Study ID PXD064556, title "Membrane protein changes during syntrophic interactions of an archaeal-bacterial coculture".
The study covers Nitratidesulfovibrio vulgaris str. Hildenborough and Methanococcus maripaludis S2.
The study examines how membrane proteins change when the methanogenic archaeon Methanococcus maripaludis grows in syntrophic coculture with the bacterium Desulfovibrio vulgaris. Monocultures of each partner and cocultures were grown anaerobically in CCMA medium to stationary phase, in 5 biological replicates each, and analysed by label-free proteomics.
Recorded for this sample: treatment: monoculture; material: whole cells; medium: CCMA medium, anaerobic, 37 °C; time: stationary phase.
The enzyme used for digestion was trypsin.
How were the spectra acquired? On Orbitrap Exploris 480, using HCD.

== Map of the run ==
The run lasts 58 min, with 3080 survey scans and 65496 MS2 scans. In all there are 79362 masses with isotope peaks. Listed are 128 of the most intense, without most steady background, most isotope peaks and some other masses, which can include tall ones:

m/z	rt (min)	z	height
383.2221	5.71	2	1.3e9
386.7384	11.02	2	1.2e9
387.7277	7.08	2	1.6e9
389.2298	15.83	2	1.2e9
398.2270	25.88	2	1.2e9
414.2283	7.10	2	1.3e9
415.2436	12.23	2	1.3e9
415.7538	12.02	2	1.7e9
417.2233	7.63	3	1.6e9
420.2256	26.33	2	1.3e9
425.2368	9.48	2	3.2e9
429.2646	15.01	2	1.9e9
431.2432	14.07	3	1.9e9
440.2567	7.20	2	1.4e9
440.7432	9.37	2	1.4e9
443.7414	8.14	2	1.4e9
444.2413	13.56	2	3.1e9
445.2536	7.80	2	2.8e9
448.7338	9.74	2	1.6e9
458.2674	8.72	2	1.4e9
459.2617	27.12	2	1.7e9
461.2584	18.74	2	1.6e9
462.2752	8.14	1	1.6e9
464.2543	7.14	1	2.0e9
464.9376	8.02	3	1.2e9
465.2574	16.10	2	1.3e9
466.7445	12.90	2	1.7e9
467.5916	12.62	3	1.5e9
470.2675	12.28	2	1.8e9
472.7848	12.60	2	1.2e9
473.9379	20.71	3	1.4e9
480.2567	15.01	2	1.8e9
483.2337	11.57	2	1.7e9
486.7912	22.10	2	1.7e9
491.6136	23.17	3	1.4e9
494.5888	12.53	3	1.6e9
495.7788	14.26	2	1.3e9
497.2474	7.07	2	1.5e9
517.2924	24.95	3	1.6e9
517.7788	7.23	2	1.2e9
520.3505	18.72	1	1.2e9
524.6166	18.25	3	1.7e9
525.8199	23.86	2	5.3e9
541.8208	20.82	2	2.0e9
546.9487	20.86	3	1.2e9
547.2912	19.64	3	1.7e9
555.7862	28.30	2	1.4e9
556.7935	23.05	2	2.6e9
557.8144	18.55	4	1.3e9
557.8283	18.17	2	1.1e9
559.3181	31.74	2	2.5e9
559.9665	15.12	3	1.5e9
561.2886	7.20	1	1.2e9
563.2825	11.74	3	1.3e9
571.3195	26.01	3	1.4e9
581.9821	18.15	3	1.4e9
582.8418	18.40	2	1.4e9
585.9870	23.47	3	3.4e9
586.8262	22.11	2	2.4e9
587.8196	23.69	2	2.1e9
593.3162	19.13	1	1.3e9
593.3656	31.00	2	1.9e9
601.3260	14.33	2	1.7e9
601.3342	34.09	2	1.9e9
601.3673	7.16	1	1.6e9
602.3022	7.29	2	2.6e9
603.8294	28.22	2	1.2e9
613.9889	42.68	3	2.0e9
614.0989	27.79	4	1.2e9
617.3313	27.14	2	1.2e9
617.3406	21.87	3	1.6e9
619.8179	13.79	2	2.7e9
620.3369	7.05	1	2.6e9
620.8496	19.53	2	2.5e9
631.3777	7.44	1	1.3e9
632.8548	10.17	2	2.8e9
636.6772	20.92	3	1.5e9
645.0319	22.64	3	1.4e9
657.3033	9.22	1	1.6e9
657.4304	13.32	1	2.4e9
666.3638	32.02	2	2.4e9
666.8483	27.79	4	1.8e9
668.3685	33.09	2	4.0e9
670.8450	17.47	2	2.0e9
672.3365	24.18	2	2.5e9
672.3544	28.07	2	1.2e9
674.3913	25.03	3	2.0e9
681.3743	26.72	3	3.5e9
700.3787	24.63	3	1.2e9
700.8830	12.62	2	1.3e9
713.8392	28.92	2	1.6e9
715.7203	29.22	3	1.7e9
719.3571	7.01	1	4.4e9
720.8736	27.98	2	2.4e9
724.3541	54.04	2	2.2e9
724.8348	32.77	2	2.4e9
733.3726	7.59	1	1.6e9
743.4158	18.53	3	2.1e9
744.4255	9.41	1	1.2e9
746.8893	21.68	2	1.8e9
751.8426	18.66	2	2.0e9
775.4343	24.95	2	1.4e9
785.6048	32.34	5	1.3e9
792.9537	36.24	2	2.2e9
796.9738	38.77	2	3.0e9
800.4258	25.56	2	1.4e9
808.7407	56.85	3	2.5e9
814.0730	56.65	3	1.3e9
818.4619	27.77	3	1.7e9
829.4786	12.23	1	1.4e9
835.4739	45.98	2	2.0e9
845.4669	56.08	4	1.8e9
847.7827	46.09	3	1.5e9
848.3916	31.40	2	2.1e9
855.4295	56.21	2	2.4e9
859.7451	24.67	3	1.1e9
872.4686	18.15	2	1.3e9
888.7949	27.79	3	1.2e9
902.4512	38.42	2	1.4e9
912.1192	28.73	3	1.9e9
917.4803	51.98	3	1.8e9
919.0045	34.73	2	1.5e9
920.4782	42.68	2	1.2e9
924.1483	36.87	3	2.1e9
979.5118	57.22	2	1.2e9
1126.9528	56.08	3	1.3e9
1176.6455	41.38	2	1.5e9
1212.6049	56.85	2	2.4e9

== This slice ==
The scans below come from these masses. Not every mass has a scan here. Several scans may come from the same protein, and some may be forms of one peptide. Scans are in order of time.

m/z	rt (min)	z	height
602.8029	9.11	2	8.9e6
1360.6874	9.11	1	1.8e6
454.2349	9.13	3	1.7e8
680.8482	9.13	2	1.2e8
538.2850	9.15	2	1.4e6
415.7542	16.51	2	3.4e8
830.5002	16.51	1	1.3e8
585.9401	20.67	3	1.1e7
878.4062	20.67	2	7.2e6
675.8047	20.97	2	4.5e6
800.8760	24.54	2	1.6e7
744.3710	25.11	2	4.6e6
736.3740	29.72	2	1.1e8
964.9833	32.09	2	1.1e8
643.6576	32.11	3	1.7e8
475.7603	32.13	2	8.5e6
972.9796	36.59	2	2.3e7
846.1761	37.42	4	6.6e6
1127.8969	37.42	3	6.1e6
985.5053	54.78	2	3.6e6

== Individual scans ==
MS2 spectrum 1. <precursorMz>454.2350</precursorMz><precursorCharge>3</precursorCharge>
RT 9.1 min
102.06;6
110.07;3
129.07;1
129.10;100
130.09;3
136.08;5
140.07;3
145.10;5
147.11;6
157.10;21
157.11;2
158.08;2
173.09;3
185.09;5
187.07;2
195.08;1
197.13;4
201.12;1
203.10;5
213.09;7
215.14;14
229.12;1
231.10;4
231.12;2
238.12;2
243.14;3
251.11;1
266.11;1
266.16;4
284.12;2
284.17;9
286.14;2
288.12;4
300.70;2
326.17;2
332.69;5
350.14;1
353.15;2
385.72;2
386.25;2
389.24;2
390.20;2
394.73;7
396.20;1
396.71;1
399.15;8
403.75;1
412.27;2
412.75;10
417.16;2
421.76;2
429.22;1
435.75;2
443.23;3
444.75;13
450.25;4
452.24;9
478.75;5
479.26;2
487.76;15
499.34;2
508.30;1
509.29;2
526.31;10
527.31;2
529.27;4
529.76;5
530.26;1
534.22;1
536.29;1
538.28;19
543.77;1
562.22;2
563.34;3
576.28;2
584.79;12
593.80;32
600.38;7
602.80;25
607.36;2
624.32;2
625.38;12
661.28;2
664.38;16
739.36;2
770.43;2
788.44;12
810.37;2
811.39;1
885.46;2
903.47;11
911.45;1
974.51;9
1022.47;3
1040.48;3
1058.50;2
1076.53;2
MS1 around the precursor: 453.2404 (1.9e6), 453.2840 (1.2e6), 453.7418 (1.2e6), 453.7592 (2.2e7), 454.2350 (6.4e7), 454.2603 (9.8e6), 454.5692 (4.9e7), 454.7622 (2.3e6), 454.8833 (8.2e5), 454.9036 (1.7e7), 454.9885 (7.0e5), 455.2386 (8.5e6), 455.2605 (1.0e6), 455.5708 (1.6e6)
First choice: GVETADYVNKHK (almost certain)
From: Tungsten containing formylmethanofuran dehydrogenase, subunit A (fwdA, Q6LXU8)
Assigned peaks: y1 at 147.11, y2 at 284.17, y3 at 412.27, y4 at 526.31, y5 at 625.38, y6 at 788.44, y6^2 at 394.73, y7 at 903.47, y7^2 at 452.24, y8 at 974.51, y8^2 at 487.76, y9^2 at 538.28, y10^2 at 602.80, b2 at 157.10, b3 at 286.14, y1-NH3 at 130.09, y2-H2O at 266.16, y4-H2O at 508.30, y4-NH3 at 509.29, y7-H2O at 885.46, y7-H2O^2 at 443.23, y8-H2O^2 at 478.75, y9-H2O^2 at 529.27, y9-NH3^2 at 529.76, y10-H2O^2 at 593.80, b10-H2O^2 at 530.26, a2 at 129.10, int. TA-CO at 145.10, int. TA at 173.09, int. AD at 187.07, int. VE-CO at 201.12, int. ET-CO at 203.10, int. ET-H2O at 213.09, int. VE at 229.12, int. ET at 231.10, int. TAD at 288.12, int. ADY at 350.14, int. ETAD at 417.16, immonium E at 102.06, immonium H at 110.07, immonium Y at 136.08

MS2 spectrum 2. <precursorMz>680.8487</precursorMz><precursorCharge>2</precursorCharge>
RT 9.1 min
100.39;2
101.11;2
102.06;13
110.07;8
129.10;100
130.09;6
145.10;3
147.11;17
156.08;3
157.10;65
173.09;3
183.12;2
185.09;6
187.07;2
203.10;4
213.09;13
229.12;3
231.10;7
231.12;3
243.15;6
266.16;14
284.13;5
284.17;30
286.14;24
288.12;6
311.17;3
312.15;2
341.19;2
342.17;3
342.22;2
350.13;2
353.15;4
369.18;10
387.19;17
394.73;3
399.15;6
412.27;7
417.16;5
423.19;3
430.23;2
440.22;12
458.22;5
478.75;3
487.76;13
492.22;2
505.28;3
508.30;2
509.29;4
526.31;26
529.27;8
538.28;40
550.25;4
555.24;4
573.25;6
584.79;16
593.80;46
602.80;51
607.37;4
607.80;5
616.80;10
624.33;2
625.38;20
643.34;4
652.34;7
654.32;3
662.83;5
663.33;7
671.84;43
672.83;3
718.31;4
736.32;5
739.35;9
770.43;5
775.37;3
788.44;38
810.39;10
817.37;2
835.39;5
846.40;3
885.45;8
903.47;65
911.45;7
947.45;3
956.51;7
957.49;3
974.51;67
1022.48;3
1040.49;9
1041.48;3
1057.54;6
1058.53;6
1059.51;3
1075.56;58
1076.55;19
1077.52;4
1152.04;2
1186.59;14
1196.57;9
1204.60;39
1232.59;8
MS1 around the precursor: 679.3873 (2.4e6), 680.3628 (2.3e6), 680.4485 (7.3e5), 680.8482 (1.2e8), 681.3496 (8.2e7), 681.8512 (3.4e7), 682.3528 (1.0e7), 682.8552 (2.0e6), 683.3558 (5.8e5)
The same neutral mass as scan 1, at another charge and at about the same time. Recurring here: that scan's y5, y6, y6^2, y7, y8, y8^2, y9^2 and y10^2.
First choice: GVETADYVNKHK (almost certain)
From: Tungsten containing formylmethanofuran dehydrogenase, subunit A (fwdA, Q6LXU8)
Assigned peaks: y1 at 147.11, y2 at 284.17, y3 at 412.27, y4 at 526.31, y5 at 625.38, y6 at 788.44, y6^2 at 394.73, y7 at 903.47, y8 at 974.51, y8^2 at 487.76, y9 at 1075.56, y9^2 at 538.28, y10 at 1204.60, y10^2 at 602.80, y11^2 at 652.34, b2 at 157.10, b3 at 286.14, b4 at 387.19, b5 at 458.22, b6 at 573.25, b7 at 736.32, b8 at 835.39, b10 at 1077.52, b11^2 at 607.80, y1-NH3 at 130.09, y2-H2O at 266.16, y4-H2O at 508.30, y4-NH3 at 509.29, y7-H2O at 885.45, y8-H2O at 956.51, y8-NH3 at 957.49, y8-H2O^2 at 478.75, y9-H2O at 1057.54, y9-NH3 at 1058.53, y9-H2O^2 at 529.27, y10-H2O at 1186.59, y10-H2O^2 at 593.80, y11-H2O^2 at 643.34, b4-H2O at 369.18, b5-H2O at 440.22, b6-H2O at 555.24, b7-H2O at 718.31, b8-H2O at 817.37, b10-H2O at 1059.51, b11-H2O at 1196.57, a2 at 129.10, a5 at 430.23, p-H2O^2 at 671.84, int. TA-CO at 145.10, int. TA at 173.09, int. AD at 187.07, int. ET-CO at 203.10, int. ET-H2O at 213.09, int. VE at 229.12, int. ET at 231.10, int. NK at 243.15, int. TAD at 288.12, int. ADY at 350.13, int. ETAD at 417.16, int. YVNK at 505.28, immonium K at 101.11, immonium E at 102.06, immonium H at 110.07

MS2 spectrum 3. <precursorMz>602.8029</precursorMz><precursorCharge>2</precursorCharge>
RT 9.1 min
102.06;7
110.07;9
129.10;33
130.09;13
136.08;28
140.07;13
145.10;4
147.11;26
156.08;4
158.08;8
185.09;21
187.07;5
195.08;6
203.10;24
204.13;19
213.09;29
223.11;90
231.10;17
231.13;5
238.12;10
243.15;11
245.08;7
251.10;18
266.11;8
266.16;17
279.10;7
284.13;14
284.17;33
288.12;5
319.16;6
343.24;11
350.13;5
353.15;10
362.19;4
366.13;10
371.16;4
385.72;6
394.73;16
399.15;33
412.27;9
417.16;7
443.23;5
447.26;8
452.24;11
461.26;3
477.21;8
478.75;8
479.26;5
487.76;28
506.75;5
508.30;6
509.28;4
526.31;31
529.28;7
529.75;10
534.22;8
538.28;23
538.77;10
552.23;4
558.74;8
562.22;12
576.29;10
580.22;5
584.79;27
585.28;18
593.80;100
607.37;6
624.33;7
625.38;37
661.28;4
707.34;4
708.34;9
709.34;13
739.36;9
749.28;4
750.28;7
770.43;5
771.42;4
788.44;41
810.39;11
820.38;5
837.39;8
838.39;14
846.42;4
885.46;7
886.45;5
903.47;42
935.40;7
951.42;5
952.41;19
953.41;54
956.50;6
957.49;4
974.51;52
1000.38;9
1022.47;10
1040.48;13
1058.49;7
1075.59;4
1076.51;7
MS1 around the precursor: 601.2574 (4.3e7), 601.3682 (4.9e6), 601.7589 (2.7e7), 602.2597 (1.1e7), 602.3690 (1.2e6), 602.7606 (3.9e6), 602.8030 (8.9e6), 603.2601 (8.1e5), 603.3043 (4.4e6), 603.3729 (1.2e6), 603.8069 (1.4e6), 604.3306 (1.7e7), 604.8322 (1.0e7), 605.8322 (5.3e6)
Compared with scan 2, this peptide measures about 156.09 Da lighter. The two peak together, so the shorter may have broken off the longer in the ion source. Recurring here: scan 2's y4, y5, y6, y6^2, y7, y8, y8^2 and y9^2. Shifted by that mass, divided by the ion's charge: that scan's b4 to 231.10 (b2 here), b6 to 417.16 (b4 here), b7 to 580.22 (b5 here), b11^2 to 529.75 (b9^2 here).
First choice: ETADYVNKHK (almost certain)
From: Tungsten containing formylmethanofuran dehydrogenase, subunit A (fwdA, Q6LXU8)
Assigned peaks: y1 at 147.11, y2 at 284.17, y3 at 412.27, y4 at 526.31, y5 at 625.38, y6 at 788.44, y6^2 at 394.73, y7 at 903.47, y7^2 at 452.24, y8 at 974.51, y8^2 at 487.76, y9^2 at 538.28, b2 at 231.10, b4 at 417.16, b5 at 580.22, b9 at 1058.49, b9^2 at 529.75, y1-H2O at 129.10, y1-NH3 at 130.09, y2-H2O at 266.16, y4-H2O at 508.30, y4-NH3 at 509.28, y6-NH3 at 771.42, y7-H2O at 885.46, y7-NH3 at 886.45, y7-H2O^2 at 443.23, y8-H2O at 956.50, y8-NH3 at 957.49, y8-H2O^2 at 478.75, y9-H2O^2 at 529.28, b2-H2O at 213.09, b3-H2O at 284.13, b4-H2O at 399.15, b5-H2O at 562.22, b6-H2O at 661.28, b9-H2O at 1040.48, a1 at 102.06, a2 at 203.10, a5 at 552.23, p-H2O^2 at 593.80, int. AD at 187.07, int. NK at 243.15, int. DY-CO at 251.10, int. DY at 279.10, int. TAD at 288.12, int. ADY at 350.13, immonium H at 110.07, immonium Y at 136.08

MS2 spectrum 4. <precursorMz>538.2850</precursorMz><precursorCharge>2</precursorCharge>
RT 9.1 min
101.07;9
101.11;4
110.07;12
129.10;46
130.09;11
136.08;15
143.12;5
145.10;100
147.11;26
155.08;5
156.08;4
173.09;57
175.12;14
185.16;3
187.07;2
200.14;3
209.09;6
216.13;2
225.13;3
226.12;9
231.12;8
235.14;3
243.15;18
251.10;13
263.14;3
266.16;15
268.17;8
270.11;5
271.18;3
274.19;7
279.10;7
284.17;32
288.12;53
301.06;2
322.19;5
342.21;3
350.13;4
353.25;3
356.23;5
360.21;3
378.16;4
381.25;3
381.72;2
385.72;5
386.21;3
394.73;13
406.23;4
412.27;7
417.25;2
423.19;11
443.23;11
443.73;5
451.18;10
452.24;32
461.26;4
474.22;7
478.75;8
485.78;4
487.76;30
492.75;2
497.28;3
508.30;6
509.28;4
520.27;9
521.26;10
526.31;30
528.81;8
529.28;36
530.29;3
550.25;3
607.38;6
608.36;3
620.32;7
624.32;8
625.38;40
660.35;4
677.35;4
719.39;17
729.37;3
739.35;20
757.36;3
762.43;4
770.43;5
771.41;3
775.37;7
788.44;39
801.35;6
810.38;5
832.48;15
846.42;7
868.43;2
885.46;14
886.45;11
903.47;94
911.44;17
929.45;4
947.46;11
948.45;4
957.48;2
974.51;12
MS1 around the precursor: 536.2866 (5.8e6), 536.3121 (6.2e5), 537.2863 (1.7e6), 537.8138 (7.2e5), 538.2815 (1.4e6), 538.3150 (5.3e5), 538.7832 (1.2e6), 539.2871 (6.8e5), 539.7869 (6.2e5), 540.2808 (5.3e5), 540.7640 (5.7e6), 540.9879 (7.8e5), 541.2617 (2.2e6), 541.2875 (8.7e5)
Relative to scan 3, this peptide measures about 129.04 Da lighter. The peaks in common include that scan's y4, y5, y6, y6^2, y7, y7^2, y8 and y8^2. Shifted by that mass: scan 3's b4 to 288.12 (b3 here), b5 to 451.18 (b4 here), b9 to 929.45 (b8 here).
First choice: TADYVNKHK (almost certain)
From: Tungsten containing formylmethanofuran dehydrogenase, subunit A (fwdA, Q6LXU8)
Assigned peaks: y1 at 147.11, y2 at 284.17, y3 at 412.27, y4 at 526.31, y5 at 625.38, y6 at 788.44, y6^2 at 394.73, y7 at 903.47, y7^2 at 452.24, y8 at 974.51, y8^2 at 487.76, b2 at 173.09, b3 at 288.12, b4 at 451.18, b5 at 550.25, b8 at 929.45, y1-H2O at 129.10, y1-NH3 at 130.09, y2-H2O at 266.16, y4-H2O at 508.30, y4-NH3 at 509.28, y5-NH3 at 608.36, y6-NH3 at 771.41, y6-NH3^2 at 386.21, y7-H2O at 885.46, y7-NH3 at 886.45, y7-H2O^2 at 443.23, y7-NH3^2 at 443.73, y8-NH3 at 957.48, y8-H2O^2 at 478.75, b2-H2O at 155.08, b3-H2O at 270.11, b8-H2O at 911.44, a2 at 145.10, a4 at 423.19, p-H2O^2 at 529.28, int. AD at 187.07, int. YV-CO at 235.14, int. NK at 243.15, int. DY-CO at 251.10, int. YV at 263.14, int. DY at 279.10, int. VNK at 342.21, int. ADY at 350.13, int. DYV at 378.16, immonium K at 101.11, immonium H at 110.07, immonium Y at 136.08

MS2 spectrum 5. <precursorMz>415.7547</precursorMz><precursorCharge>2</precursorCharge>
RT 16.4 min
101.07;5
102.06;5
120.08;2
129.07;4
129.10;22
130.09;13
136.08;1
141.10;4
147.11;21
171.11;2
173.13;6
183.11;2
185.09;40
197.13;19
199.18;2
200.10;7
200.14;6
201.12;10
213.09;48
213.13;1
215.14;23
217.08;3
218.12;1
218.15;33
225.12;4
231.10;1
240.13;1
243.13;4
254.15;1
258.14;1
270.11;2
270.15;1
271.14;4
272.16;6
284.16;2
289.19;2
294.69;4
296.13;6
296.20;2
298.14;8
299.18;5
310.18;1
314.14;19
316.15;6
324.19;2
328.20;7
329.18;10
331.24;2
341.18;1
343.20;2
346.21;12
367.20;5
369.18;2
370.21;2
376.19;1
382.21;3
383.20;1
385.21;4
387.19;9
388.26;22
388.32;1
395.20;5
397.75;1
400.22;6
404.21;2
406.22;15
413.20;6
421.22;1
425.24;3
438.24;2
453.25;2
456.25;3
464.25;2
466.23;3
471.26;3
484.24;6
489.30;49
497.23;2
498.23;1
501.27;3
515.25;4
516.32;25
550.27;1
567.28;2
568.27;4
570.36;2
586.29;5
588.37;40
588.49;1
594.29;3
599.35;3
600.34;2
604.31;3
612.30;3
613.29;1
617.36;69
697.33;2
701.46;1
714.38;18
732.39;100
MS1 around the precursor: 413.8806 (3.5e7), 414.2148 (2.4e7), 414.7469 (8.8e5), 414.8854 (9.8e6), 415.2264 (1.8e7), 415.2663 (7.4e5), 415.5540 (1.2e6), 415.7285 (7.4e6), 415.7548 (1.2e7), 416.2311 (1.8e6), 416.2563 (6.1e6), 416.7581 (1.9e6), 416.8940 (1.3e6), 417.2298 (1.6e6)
First choice: EIVTGLAK (almost certain)
From: Tungsten containing formylmethanofuran dehydrogenase, subunit A (fwdA, Q6LXU8)
Assigned peaks: y1 at 147.11, y2 at 218.15, y3 at 331.24, y4 at 388.26, y5 at 489.30, y6 at 588.37, y6^2 at 294.69, y7 at 701.46, b2 at 243.13, y1-H2O at 129.10, y1-NH3 at 130.09, y2-H2O at 200.14, y2-NH3 at 201.12, y6-H2O at 570.36, b2-H2O at 225.12, b3-H2O at 324.19, b4-H2O at 425.24, a1 at 102.06, a2 at 215.14, int. VTG-H2O at 240.13, int. TGL-H2O at 254.15, int. VTG at 258.14, int. TGL at 272.16, int. TGLA at 343.20

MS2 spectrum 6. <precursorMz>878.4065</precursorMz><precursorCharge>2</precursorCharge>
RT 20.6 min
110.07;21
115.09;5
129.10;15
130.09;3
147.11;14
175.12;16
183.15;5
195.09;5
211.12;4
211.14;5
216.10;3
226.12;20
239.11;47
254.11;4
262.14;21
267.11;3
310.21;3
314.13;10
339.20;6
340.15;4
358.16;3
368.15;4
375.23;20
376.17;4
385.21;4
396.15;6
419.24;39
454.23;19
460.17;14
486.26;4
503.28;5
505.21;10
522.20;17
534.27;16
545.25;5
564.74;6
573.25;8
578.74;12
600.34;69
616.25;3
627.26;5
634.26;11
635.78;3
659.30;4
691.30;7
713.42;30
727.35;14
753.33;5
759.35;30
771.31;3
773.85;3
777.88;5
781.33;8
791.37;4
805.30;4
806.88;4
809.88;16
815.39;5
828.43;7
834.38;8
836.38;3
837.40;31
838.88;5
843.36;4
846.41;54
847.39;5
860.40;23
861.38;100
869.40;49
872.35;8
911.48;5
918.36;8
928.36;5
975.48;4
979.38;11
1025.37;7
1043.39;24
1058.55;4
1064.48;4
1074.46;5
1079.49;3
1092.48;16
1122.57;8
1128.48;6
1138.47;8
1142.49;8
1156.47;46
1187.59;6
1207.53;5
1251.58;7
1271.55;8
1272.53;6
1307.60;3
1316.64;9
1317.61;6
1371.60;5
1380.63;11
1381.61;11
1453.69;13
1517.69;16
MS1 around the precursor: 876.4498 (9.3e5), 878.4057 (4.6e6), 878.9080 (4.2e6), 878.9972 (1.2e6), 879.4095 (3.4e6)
First choice: HTHEEFM(ox)DLPQIDK (almost certain)
From: Tungsten containing formylmethanofuran dehydrogenase, subunit A (fwdA, Q6LXU8)
Assigned peaks: y1 at 147.11, y2 at 262.14, y3 at 375.23, y4 at 503.28, y5 at 600.34, y6 at 713.42, y8 at 975.48, y10 at 1251.58, y11 at 1380.63, y12 at 1517.69, y12^2 at 759.35, y13^2 at 809.88, b2 at 239.11, b3 at 376.17, b4 at 505.21, b5 at 634.26, b6 at 781.33, b7 at 928.36, b8 at 1043.39, b8^2 at 522.20, b9 at 1156.47, b9^2 at 578.74, b10^2 at 627.26, b11^2 at 691.30, y1-H2O at 129.10, y1-NH3 at 130.09, y4-NH3 at 486.26, y8-CH4SO at 911.48, y9-CH4SO at 1058.55, y10-CH4SO at 1187.59, y11-CH4SO at 1316.64, y12-CH4SO at 1453.69, y12-CH4SO^2 at 727.35, y13-CH4SO^2 at 777.88, b3-H2O at 358.16, b5-H2O at 616.25, b8-H2O at 1025.37, b9-CH4SO at 1092.48, b9-H2O at 1138.47, a2 at 211.12, a9 at 1128.48, p-CH4SO^2 at 846.41, p-H2O^2 at 869.40, int. LP-CO at 183.15, int. LP at 211.14, int. PQ at 226.12, int. HE at 267.11, int. LPQ at 339.20, int. THE at 368.15, int. HEE at 396.15, int. DLPQ at 454.23, immonium H at 110.07

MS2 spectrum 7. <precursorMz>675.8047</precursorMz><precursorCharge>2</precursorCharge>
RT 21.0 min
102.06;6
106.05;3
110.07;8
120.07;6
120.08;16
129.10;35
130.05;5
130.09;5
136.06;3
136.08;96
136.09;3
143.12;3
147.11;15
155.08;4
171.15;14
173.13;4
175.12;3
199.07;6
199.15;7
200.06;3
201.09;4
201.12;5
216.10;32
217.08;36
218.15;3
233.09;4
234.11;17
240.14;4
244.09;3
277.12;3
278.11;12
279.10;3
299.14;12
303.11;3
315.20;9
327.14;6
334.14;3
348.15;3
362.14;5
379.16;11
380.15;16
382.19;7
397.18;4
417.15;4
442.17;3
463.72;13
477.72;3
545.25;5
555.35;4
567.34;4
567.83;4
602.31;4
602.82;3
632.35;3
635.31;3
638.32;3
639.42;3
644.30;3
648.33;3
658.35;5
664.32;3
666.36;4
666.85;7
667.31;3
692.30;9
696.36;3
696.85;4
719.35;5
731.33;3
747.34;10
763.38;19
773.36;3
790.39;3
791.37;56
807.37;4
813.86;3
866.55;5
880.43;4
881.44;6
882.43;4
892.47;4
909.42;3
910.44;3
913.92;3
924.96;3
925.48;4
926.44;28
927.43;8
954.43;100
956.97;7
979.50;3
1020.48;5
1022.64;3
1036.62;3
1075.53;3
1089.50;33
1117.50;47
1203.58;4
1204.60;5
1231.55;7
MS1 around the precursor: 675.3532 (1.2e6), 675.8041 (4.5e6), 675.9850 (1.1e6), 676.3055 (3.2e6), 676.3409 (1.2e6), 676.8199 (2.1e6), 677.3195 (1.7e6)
First choice: FGDRDTVYYNT (almost certain)
From: Tungsten containing formylmethanofuran dehydrogenase, subunit A (fwdA, Q6LXU8)
Assigned peaks: y1 at 120.07, y2 at 234.11, y3 at 397.18, b6 at 692.30, b7 at 791.37, b8 at 954.43, b8^2 at 477.72, b9 at 1117.50, b10 at 1231.55, y1-H2O at 102.06, y2-H2O at 216.10, y2-NH3 at 217.08, y3-H2O at 379.16, y3-NH3 at 380.15, b7-H2O at 773.36, a7 at 763.38, a8 at 926.44, a9 at 1089.50, int. TV-CO at 173.13, int. TV at 201.12, int. YN at 278.11, int. YY-CO at 299.14, int. YY at 327.14, immonium F at 120.08, immonium Y at 136.08

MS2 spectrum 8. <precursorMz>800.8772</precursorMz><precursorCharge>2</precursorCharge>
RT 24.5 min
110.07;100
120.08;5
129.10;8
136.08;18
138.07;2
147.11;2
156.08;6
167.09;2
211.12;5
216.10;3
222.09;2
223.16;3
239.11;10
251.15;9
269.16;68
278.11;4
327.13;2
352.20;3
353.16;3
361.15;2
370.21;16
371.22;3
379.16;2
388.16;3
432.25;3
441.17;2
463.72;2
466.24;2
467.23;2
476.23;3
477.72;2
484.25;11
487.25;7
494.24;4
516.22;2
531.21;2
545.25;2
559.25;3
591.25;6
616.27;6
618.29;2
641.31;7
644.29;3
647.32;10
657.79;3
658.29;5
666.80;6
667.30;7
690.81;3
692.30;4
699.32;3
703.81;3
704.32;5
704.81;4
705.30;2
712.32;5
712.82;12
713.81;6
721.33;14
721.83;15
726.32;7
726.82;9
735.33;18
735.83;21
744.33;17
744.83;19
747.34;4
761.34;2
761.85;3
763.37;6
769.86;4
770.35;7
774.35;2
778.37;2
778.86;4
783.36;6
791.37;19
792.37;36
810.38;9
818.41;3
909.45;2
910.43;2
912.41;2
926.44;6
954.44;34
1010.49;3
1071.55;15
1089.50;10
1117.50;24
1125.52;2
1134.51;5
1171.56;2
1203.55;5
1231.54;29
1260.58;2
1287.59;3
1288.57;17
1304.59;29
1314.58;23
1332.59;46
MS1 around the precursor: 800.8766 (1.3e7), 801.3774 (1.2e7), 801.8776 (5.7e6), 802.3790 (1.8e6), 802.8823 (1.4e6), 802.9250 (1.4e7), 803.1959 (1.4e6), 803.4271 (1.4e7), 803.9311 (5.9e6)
First choice: FGDRDTVYYNTHL (about even) or FGDRDTVYYNTHI (about even)
From: Tungsten containing formylmethanofuran dehydrogenase, subunit A (fwdA, Q6LXU8)
Assigned peaks (best match): y2 at 269.16, y3 at 370.21, y4 at 484.25, y5 at 647.32, y6 at 810.38, y7 at 909.45, y8 at 1010.49, y9 at 1125.52, y10^2 at 641.31, b4 at 476.23, b5 at 591.25, b6 at 692.30, b7 at 791.37, b8 at 954.44, b8^2 at 477.72, b9 at 1117.50, b9^2 at 559.25, b10 at 1231.54, b10^2 at 616.27, b11 at 1332.59, b11^2 at 666.80, b12^2 at 735.33, y2-H2O at 251.15, y3-H2O at 352.20, y4-H2O at 466.24, y4-NH3 at 467.23, b7-NH3 at 774.35, b11-H2O at 1314.58, b11-H2O^2 at 657.79, b11-NH3^2 at 658.29, b12-H2O^2 at 726.32, a7 at 763.37, a8 at 926.44, a9 at 1089.50, a10 at 1203.55, a11 at 1304.59, p-NH3^2 at 792.37, int. TH-CO at 211.12, int. NT at 216.10, int. TH at 239.11, int. YN at 278.11, int. YY at 327.13, int. NTH at 353.16, int. YNT-H2O at 361.15, int. YNT at 379.16, int. YYN at 441.17, int. YNTH at 516.22, immonium H at 110.07, immonium F at 120.08, immonium Y at 136.08, b11^2+i at 667.30, b12-H2O^2+i at 726.82, b12^2+i at 735.83

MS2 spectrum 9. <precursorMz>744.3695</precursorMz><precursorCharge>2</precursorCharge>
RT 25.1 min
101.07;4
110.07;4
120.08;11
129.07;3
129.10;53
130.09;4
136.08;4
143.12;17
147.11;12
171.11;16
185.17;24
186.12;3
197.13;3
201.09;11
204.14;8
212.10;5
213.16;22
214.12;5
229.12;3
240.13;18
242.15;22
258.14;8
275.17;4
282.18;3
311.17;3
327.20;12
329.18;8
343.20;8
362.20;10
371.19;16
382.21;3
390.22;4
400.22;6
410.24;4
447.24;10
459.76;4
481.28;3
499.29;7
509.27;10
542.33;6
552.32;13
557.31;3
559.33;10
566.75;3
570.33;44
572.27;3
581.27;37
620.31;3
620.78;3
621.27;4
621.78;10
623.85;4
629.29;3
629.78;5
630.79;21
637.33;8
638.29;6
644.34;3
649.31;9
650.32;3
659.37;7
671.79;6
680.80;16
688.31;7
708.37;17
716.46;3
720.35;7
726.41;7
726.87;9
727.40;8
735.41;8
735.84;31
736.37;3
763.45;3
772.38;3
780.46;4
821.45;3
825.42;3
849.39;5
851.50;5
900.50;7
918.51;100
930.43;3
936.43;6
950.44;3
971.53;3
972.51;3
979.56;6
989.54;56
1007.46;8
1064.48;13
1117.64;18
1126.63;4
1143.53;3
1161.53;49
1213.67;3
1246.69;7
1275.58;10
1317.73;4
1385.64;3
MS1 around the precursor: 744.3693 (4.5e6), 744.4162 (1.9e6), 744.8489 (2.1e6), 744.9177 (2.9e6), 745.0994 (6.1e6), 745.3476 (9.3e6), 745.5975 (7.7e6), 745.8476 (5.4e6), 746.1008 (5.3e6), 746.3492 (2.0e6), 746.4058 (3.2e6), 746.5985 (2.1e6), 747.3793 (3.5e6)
First choice: IVNPGGTEAW(ox)GWGK (highly likely)
From: Tungsten containing formylmethanofuran dehydrogenase, subunit A (fwdA, Q6LXU8)
Assigned peaks: y1 at 147.11, y2 at 204.14, y3 at 390.22, y4 at 447.24, y5 at 649.31, y6 at 720.35, y7 at 849.39, y8 at 950.44, y9 at 1007.46, y10 at 1064.48, y11 at 1161.53, y11^2 at 581.27, y12 at 1275.58, y12^2 at 638.29, b2 at 213.16, b3 at 327.20, b5 at 481.28, y1-H2O at 129.10, y1-NH3 at 130.09, y2-H2O at 186.12, y11-H2O at 1143.53, y11-H2O^2 at 572.27, y12-H2O^2 at 629.29, y12-NH3^2 at 629.78, a2 at 185.17, int. PGG at 212.10, int. VNP at 311.17

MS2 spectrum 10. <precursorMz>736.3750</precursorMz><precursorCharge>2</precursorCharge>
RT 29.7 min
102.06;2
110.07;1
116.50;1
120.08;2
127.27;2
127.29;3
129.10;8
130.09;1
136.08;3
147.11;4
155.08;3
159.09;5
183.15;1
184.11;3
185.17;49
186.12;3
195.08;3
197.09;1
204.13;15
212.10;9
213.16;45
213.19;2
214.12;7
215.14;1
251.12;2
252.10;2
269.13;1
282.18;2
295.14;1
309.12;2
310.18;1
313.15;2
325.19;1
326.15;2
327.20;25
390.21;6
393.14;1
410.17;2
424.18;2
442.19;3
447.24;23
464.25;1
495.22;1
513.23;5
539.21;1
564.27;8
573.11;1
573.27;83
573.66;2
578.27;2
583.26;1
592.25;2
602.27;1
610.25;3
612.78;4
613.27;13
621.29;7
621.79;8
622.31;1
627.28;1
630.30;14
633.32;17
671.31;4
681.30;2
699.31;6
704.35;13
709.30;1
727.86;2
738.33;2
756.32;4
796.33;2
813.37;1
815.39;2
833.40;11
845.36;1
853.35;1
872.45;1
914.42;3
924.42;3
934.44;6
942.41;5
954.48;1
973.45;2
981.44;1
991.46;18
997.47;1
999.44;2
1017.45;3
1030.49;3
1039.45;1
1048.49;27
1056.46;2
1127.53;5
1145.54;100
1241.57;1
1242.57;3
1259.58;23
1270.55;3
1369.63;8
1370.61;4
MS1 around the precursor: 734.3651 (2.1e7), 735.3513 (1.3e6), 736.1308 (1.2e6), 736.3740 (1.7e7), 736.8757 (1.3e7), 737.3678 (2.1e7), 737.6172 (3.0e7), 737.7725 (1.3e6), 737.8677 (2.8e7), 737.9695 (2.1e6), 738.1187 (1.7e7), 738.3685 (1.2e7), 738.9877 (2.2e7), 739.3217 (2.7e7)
Compared with scan 9, this peptide measures about 15.99 Da lighter. The peaks in common include that scan's b2, b3, y1, y2, y3 and y4. Shifted by that mass: that scan's y5 to 633.32, y6 to 704.35, y7 to 833.40, y8 to 934.44, y9 to 991.46.
First choice: IVNPGGTEAWGWGK (almost certain)
From: Tungsten containing formylmethanofuran dehydrogenase, subunit A (fwdA, Q6LXU8)
Assigned peaks: y1 at 147.11, y2 at 204.13, y3 at 390.21, y4 at 447.24, y5 at 633.32, y6 at 704.35, y7 at 833.40, y8 at 934.44, y9 at 991.46, y10 at 1048.49, y11 at 1145.54, y11^2 at 573.27, y12 at 1259.58, y12^2 at 630.30, b2 at 213.16, b3 at 327.20, y1-H2O at 129.10, y1-NH3 at 130.09, y2-H2O at 186.12, y7-H2O at 815.39, y9-H2O at 973.45, y11-H2O at 1127.53, y11-H2O^2 at 564.27, y12-H2O at 1241.57, y12-H2O^2 at 621.29, y12-NH3^2 at 621.79, y13-NH3^2 at 671.31, b3-NH3 at 310.18, b5-NH3 at 464.25, a2 at 185.17, p-NH3^2 at 727.86, int. PG at 155.08, int. NP-CO at 184.11, int. NP at 212.10, int. VN at 214.12, int. NPG at 269.13, int. PGGT at 313.15, int. NPGG at 326.15, int. PGGTE at 442.19, int. PGGTEA at 513.23, immonium E at 102.06, immonium W at 159.09

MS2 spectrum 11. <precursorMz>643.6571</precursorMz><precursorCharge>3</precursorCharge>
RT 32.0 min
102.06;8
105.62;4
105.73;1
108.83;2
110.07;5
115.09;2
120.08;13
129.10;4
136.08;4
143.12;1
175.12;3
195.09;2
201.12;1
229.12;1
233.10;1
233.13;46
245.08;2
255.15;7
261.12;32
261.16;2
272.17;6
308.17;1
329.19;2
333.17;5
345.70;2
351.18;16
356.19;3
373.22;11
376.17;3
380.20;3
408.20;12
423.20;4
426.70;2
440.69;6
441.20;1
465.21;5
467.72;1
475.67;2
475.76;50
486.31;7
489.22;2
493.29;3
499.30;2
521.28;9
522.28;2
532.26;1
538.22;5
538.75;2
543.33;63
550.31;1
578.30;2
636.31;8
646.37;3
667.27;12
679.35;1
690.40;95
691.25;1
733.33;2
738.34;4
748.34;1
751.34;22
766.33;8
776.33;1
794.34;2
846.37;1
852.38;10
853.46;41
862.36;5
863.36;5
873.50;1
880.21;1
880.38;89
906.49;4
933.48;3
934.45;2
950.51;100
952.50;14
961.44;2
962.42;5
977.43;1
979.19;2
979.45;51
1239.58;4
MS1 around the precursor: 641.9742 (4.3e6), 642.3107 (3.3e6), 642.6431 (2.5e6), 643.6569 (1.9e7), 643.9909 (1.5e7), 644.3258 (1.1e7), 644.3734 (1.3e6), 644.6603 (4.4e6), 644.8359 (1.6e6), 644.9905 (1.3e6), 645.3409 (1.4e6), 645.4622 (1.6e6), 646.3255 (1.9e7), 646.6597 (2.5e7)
First choice: NVHGLDDEVPYFGITPR (almost certain)
From: Tungsten containing formylmethanofuran dehydrogenase, subunit A (fwdA, Q6LXU8)
Assigned peaks: y1 at 175.12, y2 at 272.17, y3 at 373.22, y4 at 486.31, y5 at 543.33, y6 at 690.40, y6^2 at 345.70, y7 at 853.46, y8 at 950.51, y8^2 at 475.76, b3 at 351.18, b4 at 408.20, b5 at 521.28, b6 at 636.31, b7 at 751.34, b7^2 at 376.17, b8 at 880.38, b8^2 at 440.69, b9 at 979.45, y2-NH3 at 255.15, y3-NH3 at 356.19, y8-NH3 at 933.48, b3-H2O at 333.17, b7-H2O at 733.33, b8-H2O at 862.36, b8-NH3 at 863.36, b9-H2O at 961.44, b9-NH3 at 962.42, a8 at 852.38, int. HG at 195.09, int. LD-CO at 201.12, int. LD at 229.12, int. PY-CO at 233.13, int. DE at 245.08, int. PY at 261.12, int. HGL at 308.17, int. HGLD at 423.20, int. DEVP at 441.20, int. PYFG at 465.21, int. PYFGI at 578.30, int. PYFGIT at 679.35, immonium E at 102.06, immonium H at 110.07, immonium F at 120.08, immonium Y at 136.08

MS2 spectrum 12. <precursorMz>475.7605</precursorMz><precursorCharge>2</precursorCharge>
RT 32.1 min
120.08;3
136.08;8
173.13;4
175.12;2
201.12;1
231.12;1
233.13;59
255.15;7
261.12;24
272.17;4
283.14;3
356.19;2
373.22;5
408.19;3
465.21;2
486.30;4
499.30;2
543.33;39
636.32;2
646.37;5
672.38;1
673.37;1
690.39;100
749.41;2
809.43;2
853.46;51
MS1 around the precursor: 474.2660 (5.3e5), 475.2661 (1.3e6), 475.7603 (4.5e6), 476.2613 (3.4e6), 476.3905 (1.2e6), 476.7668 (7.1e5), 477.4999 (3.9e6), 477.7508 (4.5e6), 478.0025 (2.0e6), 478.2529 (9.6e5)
Relative to scan 11, this peptide measures about 978.44 Da lighter. The two peak together, so the shorter may have broken off the longer in the ion source. Recurring here: scan 11's y1, y2, y3, y4, y5, y6 and y7.
First choice: PYFGITPR (almost certain)
From: Tungsten containing formylmethanofuran dehydrogenase, subunit A (fwdA, Q6LXU8)
Assigned peaks: y1 at 175.12, y2 at 272.17, y3 at 373.22, y4 at 486.30, y5 at 543.33, y6 at 690.39, y7 at 853.46, b2 at 261.12, b3 at 408.19, b4 at 465.21, y2-NH3 at 255.15, y3-NH3 at 356.19, y6-H2O at 672.38, y6-NH3 at 673.37, a2 at 233.13, immonium F at 120.08, immonium Y at 136.08

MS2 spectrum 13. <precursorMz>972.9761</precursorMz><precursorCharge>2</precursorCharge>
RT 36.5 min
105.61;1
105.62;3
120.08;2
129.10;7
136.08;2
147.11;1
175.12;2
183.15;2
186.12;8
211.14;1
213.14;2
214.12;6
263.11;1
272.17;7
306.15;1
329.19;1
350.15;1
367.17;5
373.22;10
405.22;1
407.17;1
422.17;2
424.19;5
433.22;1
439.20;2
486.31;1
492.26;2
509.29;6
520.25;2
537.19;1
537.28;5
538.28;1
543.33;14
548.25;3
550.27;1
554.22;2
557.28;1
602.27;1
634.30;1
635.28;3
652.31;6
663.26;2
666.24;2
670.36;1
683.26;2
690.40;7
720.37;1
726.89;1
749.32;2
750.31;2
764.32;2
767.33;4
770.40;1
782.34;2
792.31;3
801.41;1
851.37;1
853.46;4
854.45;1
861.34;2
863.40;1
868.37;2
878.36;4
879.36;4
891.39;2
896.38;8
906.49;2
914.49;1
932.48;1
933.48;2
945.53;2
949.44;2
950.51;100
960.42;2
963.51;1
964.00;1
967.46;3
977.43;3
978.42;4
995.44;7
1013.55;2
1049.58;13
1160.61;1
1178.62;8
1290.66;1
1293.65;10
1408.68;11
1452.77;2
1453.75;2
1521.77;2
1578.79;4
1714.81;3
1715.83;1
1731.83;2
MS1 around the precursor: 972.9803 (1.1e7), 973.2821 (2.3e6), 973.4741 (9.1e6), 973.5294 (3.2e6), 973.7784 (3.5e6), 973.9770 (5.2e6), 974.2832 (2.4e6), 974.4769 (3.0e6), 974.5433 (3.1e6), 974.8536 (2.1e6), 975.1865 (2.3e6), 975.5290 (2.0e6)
Against scan 11, the neutral mass is about 15.99 Da heavier. Recurring here: that scan's y1, y2, y3, y4, y5, y6, y7 and y8. Moved by the same mass: that scan's b3 to 367.17, b4 to 424.19, b5 to 537.28, b6 to 652.31, b7 to 767.33.
First choice: NVH(ox)GLDDEVPYFGITPR (highly likely)
From: Tungsten containing formylmethanofuran dehydrogenase, subunit A (fwdA, Q6LXU8)
Assigned peaks: y1 at 175.12, y2 at 272.17, y3 at 373.22, y4 at 486.31, y5 at 543.33, y6 at 690.40, y7 at 853.46, y8 at 950.51, y9 at 1049.58, y10 at 1178.62, y11 at 1293.65, y12 at 1408.68, y13 at 1521.77, y14 at 1578.79, y15 at 1731.83, b2 at 214.12, b3 at 367.17, b4 at 424.19, b5 at 537.28, b6 at 652.31, b7 at 767.33, b8 at 896.38, b9 at 995.44, y8-NH3 at 933.48, y10-H2O at 1160.61, y15-NH3 at 1714.81, b3-NH3 at 350.15, b4-NH3 at 407.17, b5-NH3 at 520.25, b6-H2O at 634.30, b6-NH3 at 635.28, b7-H2O at 749.32, b7-NH3 at 750.31, b8-H2O at 878.36, b8-NH3 at 879.36, b9-H2O at 977.43, b9-NH3 at 978.42, a2 at 186.12, a5 at 509.29, a9 at 967.46, immonium F at 120.08, immonium Y at 136.08

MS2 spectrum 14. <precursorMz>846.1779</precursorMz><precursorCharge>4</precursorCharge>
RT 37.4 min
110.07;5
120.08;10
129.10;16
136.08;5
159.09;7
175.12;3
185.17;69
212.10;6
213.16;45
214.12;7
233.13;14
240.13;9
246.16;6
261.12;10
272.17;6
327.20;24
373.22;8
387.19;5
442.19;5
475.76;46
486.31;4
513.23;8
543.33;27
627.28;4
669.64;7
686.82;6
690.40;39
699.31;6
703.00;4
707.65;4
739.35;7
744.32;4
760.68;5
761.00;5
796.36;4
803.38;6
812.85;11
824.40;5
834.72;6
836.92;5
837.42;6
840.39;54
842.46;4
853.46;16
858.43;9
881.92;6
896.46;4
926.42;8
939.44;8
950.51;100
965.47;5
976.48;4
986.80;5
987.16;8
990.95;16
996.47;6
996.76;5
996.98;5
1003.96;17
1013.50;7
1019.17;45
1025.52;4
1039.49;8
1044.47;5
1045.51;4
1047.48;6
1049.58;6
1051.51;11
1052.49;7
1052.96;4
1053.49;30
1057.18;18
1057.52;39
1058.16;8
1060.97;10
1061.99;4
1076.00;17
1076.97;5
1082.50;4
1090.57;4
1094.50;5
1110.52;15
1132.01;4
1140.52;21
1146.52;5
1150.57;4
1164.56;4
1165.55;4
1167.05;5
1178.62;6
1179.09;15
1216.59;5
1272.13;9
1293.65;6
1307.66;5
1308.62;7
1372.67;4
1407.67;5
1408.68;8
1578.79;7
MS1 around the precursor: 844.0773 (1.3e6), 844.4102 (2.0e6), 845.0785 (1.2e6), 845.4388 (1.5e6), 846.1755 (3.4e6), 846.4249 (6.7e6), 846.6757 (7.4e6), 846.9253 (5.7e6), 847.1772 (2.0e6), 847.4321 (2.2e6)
Against scan 11, this peptide measures about 1452.73 Da heavier. The peaks in common include scan 11's y2, y3, y4, y5, y6, y7, y8 and y8^2. Moved by the same mass, divided by the ion's charge: scan 11's b8^2 to 1167.05 (b22^2 here).
First choice: IVNPGGTEAWGWGKNVHGLDDEVPYFGITPR (almost certain)
From: Tungsten containing formylmethanofuran dehydrogenase, subunit A (fwdA, Q6LXU8)
Assigned peaks: y1 at 175.12, y2 at 272.17, y3 at 373.22, y4 at 486.31, y5 at 543.33, y6 at 690.40, y7 at 853.46, y8 at 950.51, y8^2 at 475.76, y9 at 1049.58, y10 at 1178.62, y11 at 1293.65, y12 at 1408.68, y14 at 1578.79, y15^2 at 858.43, y19^2 at 1057.52, y20^2 at 1150.57, y21^2 at 1179.09, y22^2 at 1272.13, y23^2 at 1307.66, y27^3 at 986.80, y28^3 at 1019.17, y29^3 at 1057.18, b2 at 213.16, b3 at 327.20, b10 at 1025.52, b22^2 at 1167.05, b23^2 at 1216.59, b13-NH3 at 1308.62, a2 at 185.17, int. NP at 212.10, int. VN at 214.12, int. PY-CO at 233.13, int. PY at 261.12, int. PGGTE at 442.19, int. PGGTEA at 513.23, immonium H at 110.07, immonium F at 120.08, immonium Y at 136.08, immonium W at 159.09

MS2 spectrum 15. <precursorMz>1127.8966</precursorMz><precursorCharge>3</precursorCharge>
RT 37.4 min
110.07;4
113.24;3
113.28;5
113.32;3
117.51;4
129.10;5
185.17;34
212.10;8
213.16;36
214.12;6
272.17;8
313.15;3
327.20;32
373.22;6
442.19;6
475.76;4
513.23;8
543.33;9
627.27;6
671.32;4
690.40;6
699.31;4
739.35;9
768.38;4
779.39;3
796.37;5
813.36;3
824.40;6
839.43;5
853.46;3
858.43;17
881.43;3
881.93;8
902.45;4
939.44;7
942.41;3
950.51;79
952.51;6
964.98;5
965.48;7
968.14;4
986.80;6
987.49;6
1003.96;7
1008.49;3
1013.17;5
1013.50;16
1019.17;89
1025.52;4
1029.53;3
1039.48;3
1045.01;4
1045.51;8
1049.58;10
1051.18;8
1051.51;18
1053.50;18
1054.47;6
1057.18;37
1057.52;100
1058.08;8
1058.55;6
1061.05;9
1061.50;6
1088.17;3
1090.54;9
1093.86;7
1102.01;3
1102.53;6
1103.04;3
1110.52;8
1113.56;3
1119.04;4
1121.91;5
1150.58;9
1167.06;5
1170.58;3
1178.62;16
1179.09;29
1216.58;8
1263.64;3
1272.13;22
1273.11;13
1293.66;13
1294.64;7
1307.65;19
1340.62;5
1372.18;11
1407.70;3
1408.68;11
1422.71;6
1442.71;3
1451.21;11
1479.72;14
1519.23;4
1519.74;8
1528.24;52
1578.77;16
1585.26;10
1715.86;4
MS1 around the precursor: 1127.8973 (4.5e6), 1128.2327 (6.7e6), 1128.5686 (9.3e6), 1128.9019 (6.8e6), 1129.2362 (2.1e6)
Same neutral mass as scan 14, in a different charge state and at about the same time. The peaks in common include scan 14's y14, y15^2, y20^2, y21^2, y22^2, y23^2, y28^3 and y29^3.
First choice: IVNPGGTEAWGWGKNVHGLDDEVPYFGITPR (almost certain)
From: Tungsten containing formylmethanofuran dehydrogenase, subunit A (fwdA, Q6LXU8)
Assigned peaks: y2 at 272.17, y3 at 373.22, y5 at 543.33, y6 at 690.40, y7 at 853.46, y8 at 950.51, y8^2 at 475.76, y9 at 1049.58, y10 at 1178.62, y11 at 1293.66, y12 at 1408.68, y14 at 1578.77, y15 at 1715.86, y15^2 at 858.43, y17^2 at 964.98, y20^2 at 1150.58, y21^2 at 1179.09, y22^2 at 1272.13, y23^2 at 1307.65, y24^2 at 1372.18, y25^2 at 1422.71, y26^2 at 1451.21, y27^2 at 1479.72, y28^2 at 1528.24, y28^3 at 1019.17, y29^2 at 1585.26, y29^3 at 1057.18, b2 at 213.16, b3 at 327.20, b8 at 768.38, b9 at 839.43, b10 at 1025.52, b17^2 at 902.45, b19^2 at 987.49, b20^2 at 1045.01, b21^2 at 1102.53, b22^2 at 1167.06, b23^2 at 1216.58, y21-NH3^2 at 1170.58, y26-NH3^2 at 1442.71, y28-H2O^2 at 1519.23, y28-NH3^2 at 1519.74, b10-NH3 at 1008.49, a2 at 185.17, p-H2O^3 at 1121.91, int. NP at 212.10, int. VN at 214.12, int. PGGT at 313.15, int. PGGTE at 442.19, int. PGGTEA at 513.23, immonium H at 110.07, y17^2+i at 965.48, b20^2+i at 1045.51, y29^3+i at 1057.52

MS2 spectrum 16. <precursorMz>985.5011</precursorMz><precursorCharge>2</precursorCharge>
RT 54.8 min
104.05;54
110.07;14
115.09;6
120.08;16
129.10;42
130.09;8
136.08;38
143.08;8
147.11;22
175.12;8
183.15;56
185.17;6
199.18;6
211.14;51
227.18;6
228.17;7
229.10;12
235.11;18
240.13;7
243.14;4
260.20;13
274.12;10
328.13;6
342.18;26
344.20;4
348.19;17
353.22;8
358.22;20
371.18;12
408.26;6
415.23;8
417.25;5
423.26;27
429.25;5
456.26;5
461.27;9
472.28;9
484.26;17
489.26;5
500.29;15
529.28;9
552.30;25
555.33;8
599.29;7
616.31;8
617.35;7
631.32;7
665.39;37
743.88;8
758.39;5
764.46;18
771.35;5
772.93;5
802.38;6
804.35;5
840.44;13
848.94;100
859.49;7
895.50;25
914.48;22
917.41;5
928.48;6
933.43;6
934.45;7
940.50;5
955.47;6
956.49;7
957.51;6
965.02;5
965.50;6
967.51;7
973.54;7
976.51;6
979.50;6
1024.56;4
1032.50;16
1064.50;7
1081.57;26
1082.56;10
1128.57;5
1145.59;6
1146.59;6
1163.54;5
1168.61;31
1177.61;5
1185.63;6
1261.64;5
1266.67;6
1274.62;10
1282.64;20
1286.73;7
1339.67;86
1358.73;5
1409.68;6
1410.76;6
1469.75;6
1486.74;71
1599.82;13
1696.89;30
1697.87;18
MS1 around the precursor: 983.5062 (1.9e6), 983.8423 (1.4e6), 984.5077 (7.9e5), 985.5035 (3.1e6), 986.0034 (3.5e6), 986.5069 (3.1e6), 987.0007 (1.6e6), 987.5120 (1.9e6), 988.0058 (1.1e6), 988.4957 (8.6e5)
First choice: AAMPLFGNSWMVLEYLK (almost certain)
From: Tungsten containing formylmethanofuran dehydrogenase, subunit A (fwdA, Q6LXU8)
Assigned peaks: y1 at 147.11, y2 at 260.20, y3 at 423.26, y4 at 552.30, y5 at 665.39, y6 at 764.46, y7 at 895.50, y8 at 1081.57, y9 at 1168.61, y10 at 1282.64, y11 at 1339.67, y12 at 1486.74, y12^2 at 743.88, y13 at 1599.82, y14 at 1696.89, y14^2 at 848.94, y15^2 at 914.48, b2 at 143.08, b3 at 274.12, b4 at 371.18, b5 at 484.26, b6 at 631.32, b8 at 802.38, y1-H2O at 129.10, y1-NH3 at 130.09, y14-NH3^2 at 840.44, a2 at 115.09, a5 at 456.26, p-H2O^2 at 976.51, int. PL-CO at 183.15, int. PL at 211.14, int. MP at 229.10, int. LE at 243.14, int. MPL at 342.18, int. MVL at 344.20, int. PLF at 358.22, int. PLFG at 415.23, int. MPLF at 489.26, int. PLFGN at 529.28, int. PLFGNS at 616.31, immonium M at 104.05, immonium F at 120.08, immonium Y at 136.08

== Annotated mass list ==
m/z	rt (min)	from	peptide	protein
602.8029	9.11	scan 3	ETADYVNKHK	fwdA
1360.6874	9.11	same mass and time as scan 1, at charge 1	GVETADYVNKHK	fwdA
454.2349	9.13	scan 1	GVETADYVNKHK	fwdA
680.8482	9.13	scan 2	GVETADYVNKHK	fwdA
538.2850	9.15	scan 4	TADYVNKHK	fwdA
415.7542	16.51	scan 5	EIVTGLAK	fwdA
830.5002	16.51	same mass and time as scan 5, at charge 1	EIVTGLAK	fwdA
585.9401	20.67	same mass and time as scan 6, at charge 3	HTHEEFM(ox)DLPQIDK	fwdA
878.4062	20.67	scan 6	HTHEEFM(ox)DLPQIDK	fwdA
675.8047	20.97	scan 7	FGDRDTVYYNT	fwdA
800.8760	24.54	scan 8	FGDRDTVYYNTHL (I or L uncertain)	fwdA
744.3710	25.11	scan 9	IVNPGGTEAW(ox)GWGK	fwdA
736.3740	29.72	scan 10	IVNPGGTEAWGWGK	fwdA
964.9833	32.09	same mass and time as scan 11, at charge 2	NVHGLDDEVPYFGITPR	fwdA
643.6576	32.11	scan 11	NVHGLDDEVPYFGITPR	fwdA
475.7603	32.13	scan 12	PYFGITPR	fwdA
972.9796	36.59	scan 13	NVH(ox)GLDDEVPYFGITPR	fwdA
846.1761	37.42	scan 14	IVNPGGTEAWGWGKNVHGLDDEVPYFGITPR	fwdA
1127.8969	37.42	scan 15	IVNPGGTEAWGWGKNVHGLDDEVPYFGITPR	fwdA
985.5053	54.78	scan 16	AAMPLFGNSWMVLEYLK	fwdA

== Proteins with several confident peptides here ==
- Scans 1, 2, 3, 4, 5, 6, 7, 8, 9, 10, 11, 12, 13, 14, 15 and 16: 12 peptides of Tungsten containing formylmethanofuran dehydrogenase, subunit A (fwdA, Q6LXU8). These scans cover residues 124-154, 179-217, 260-272 and 289-300 of its 567 residues.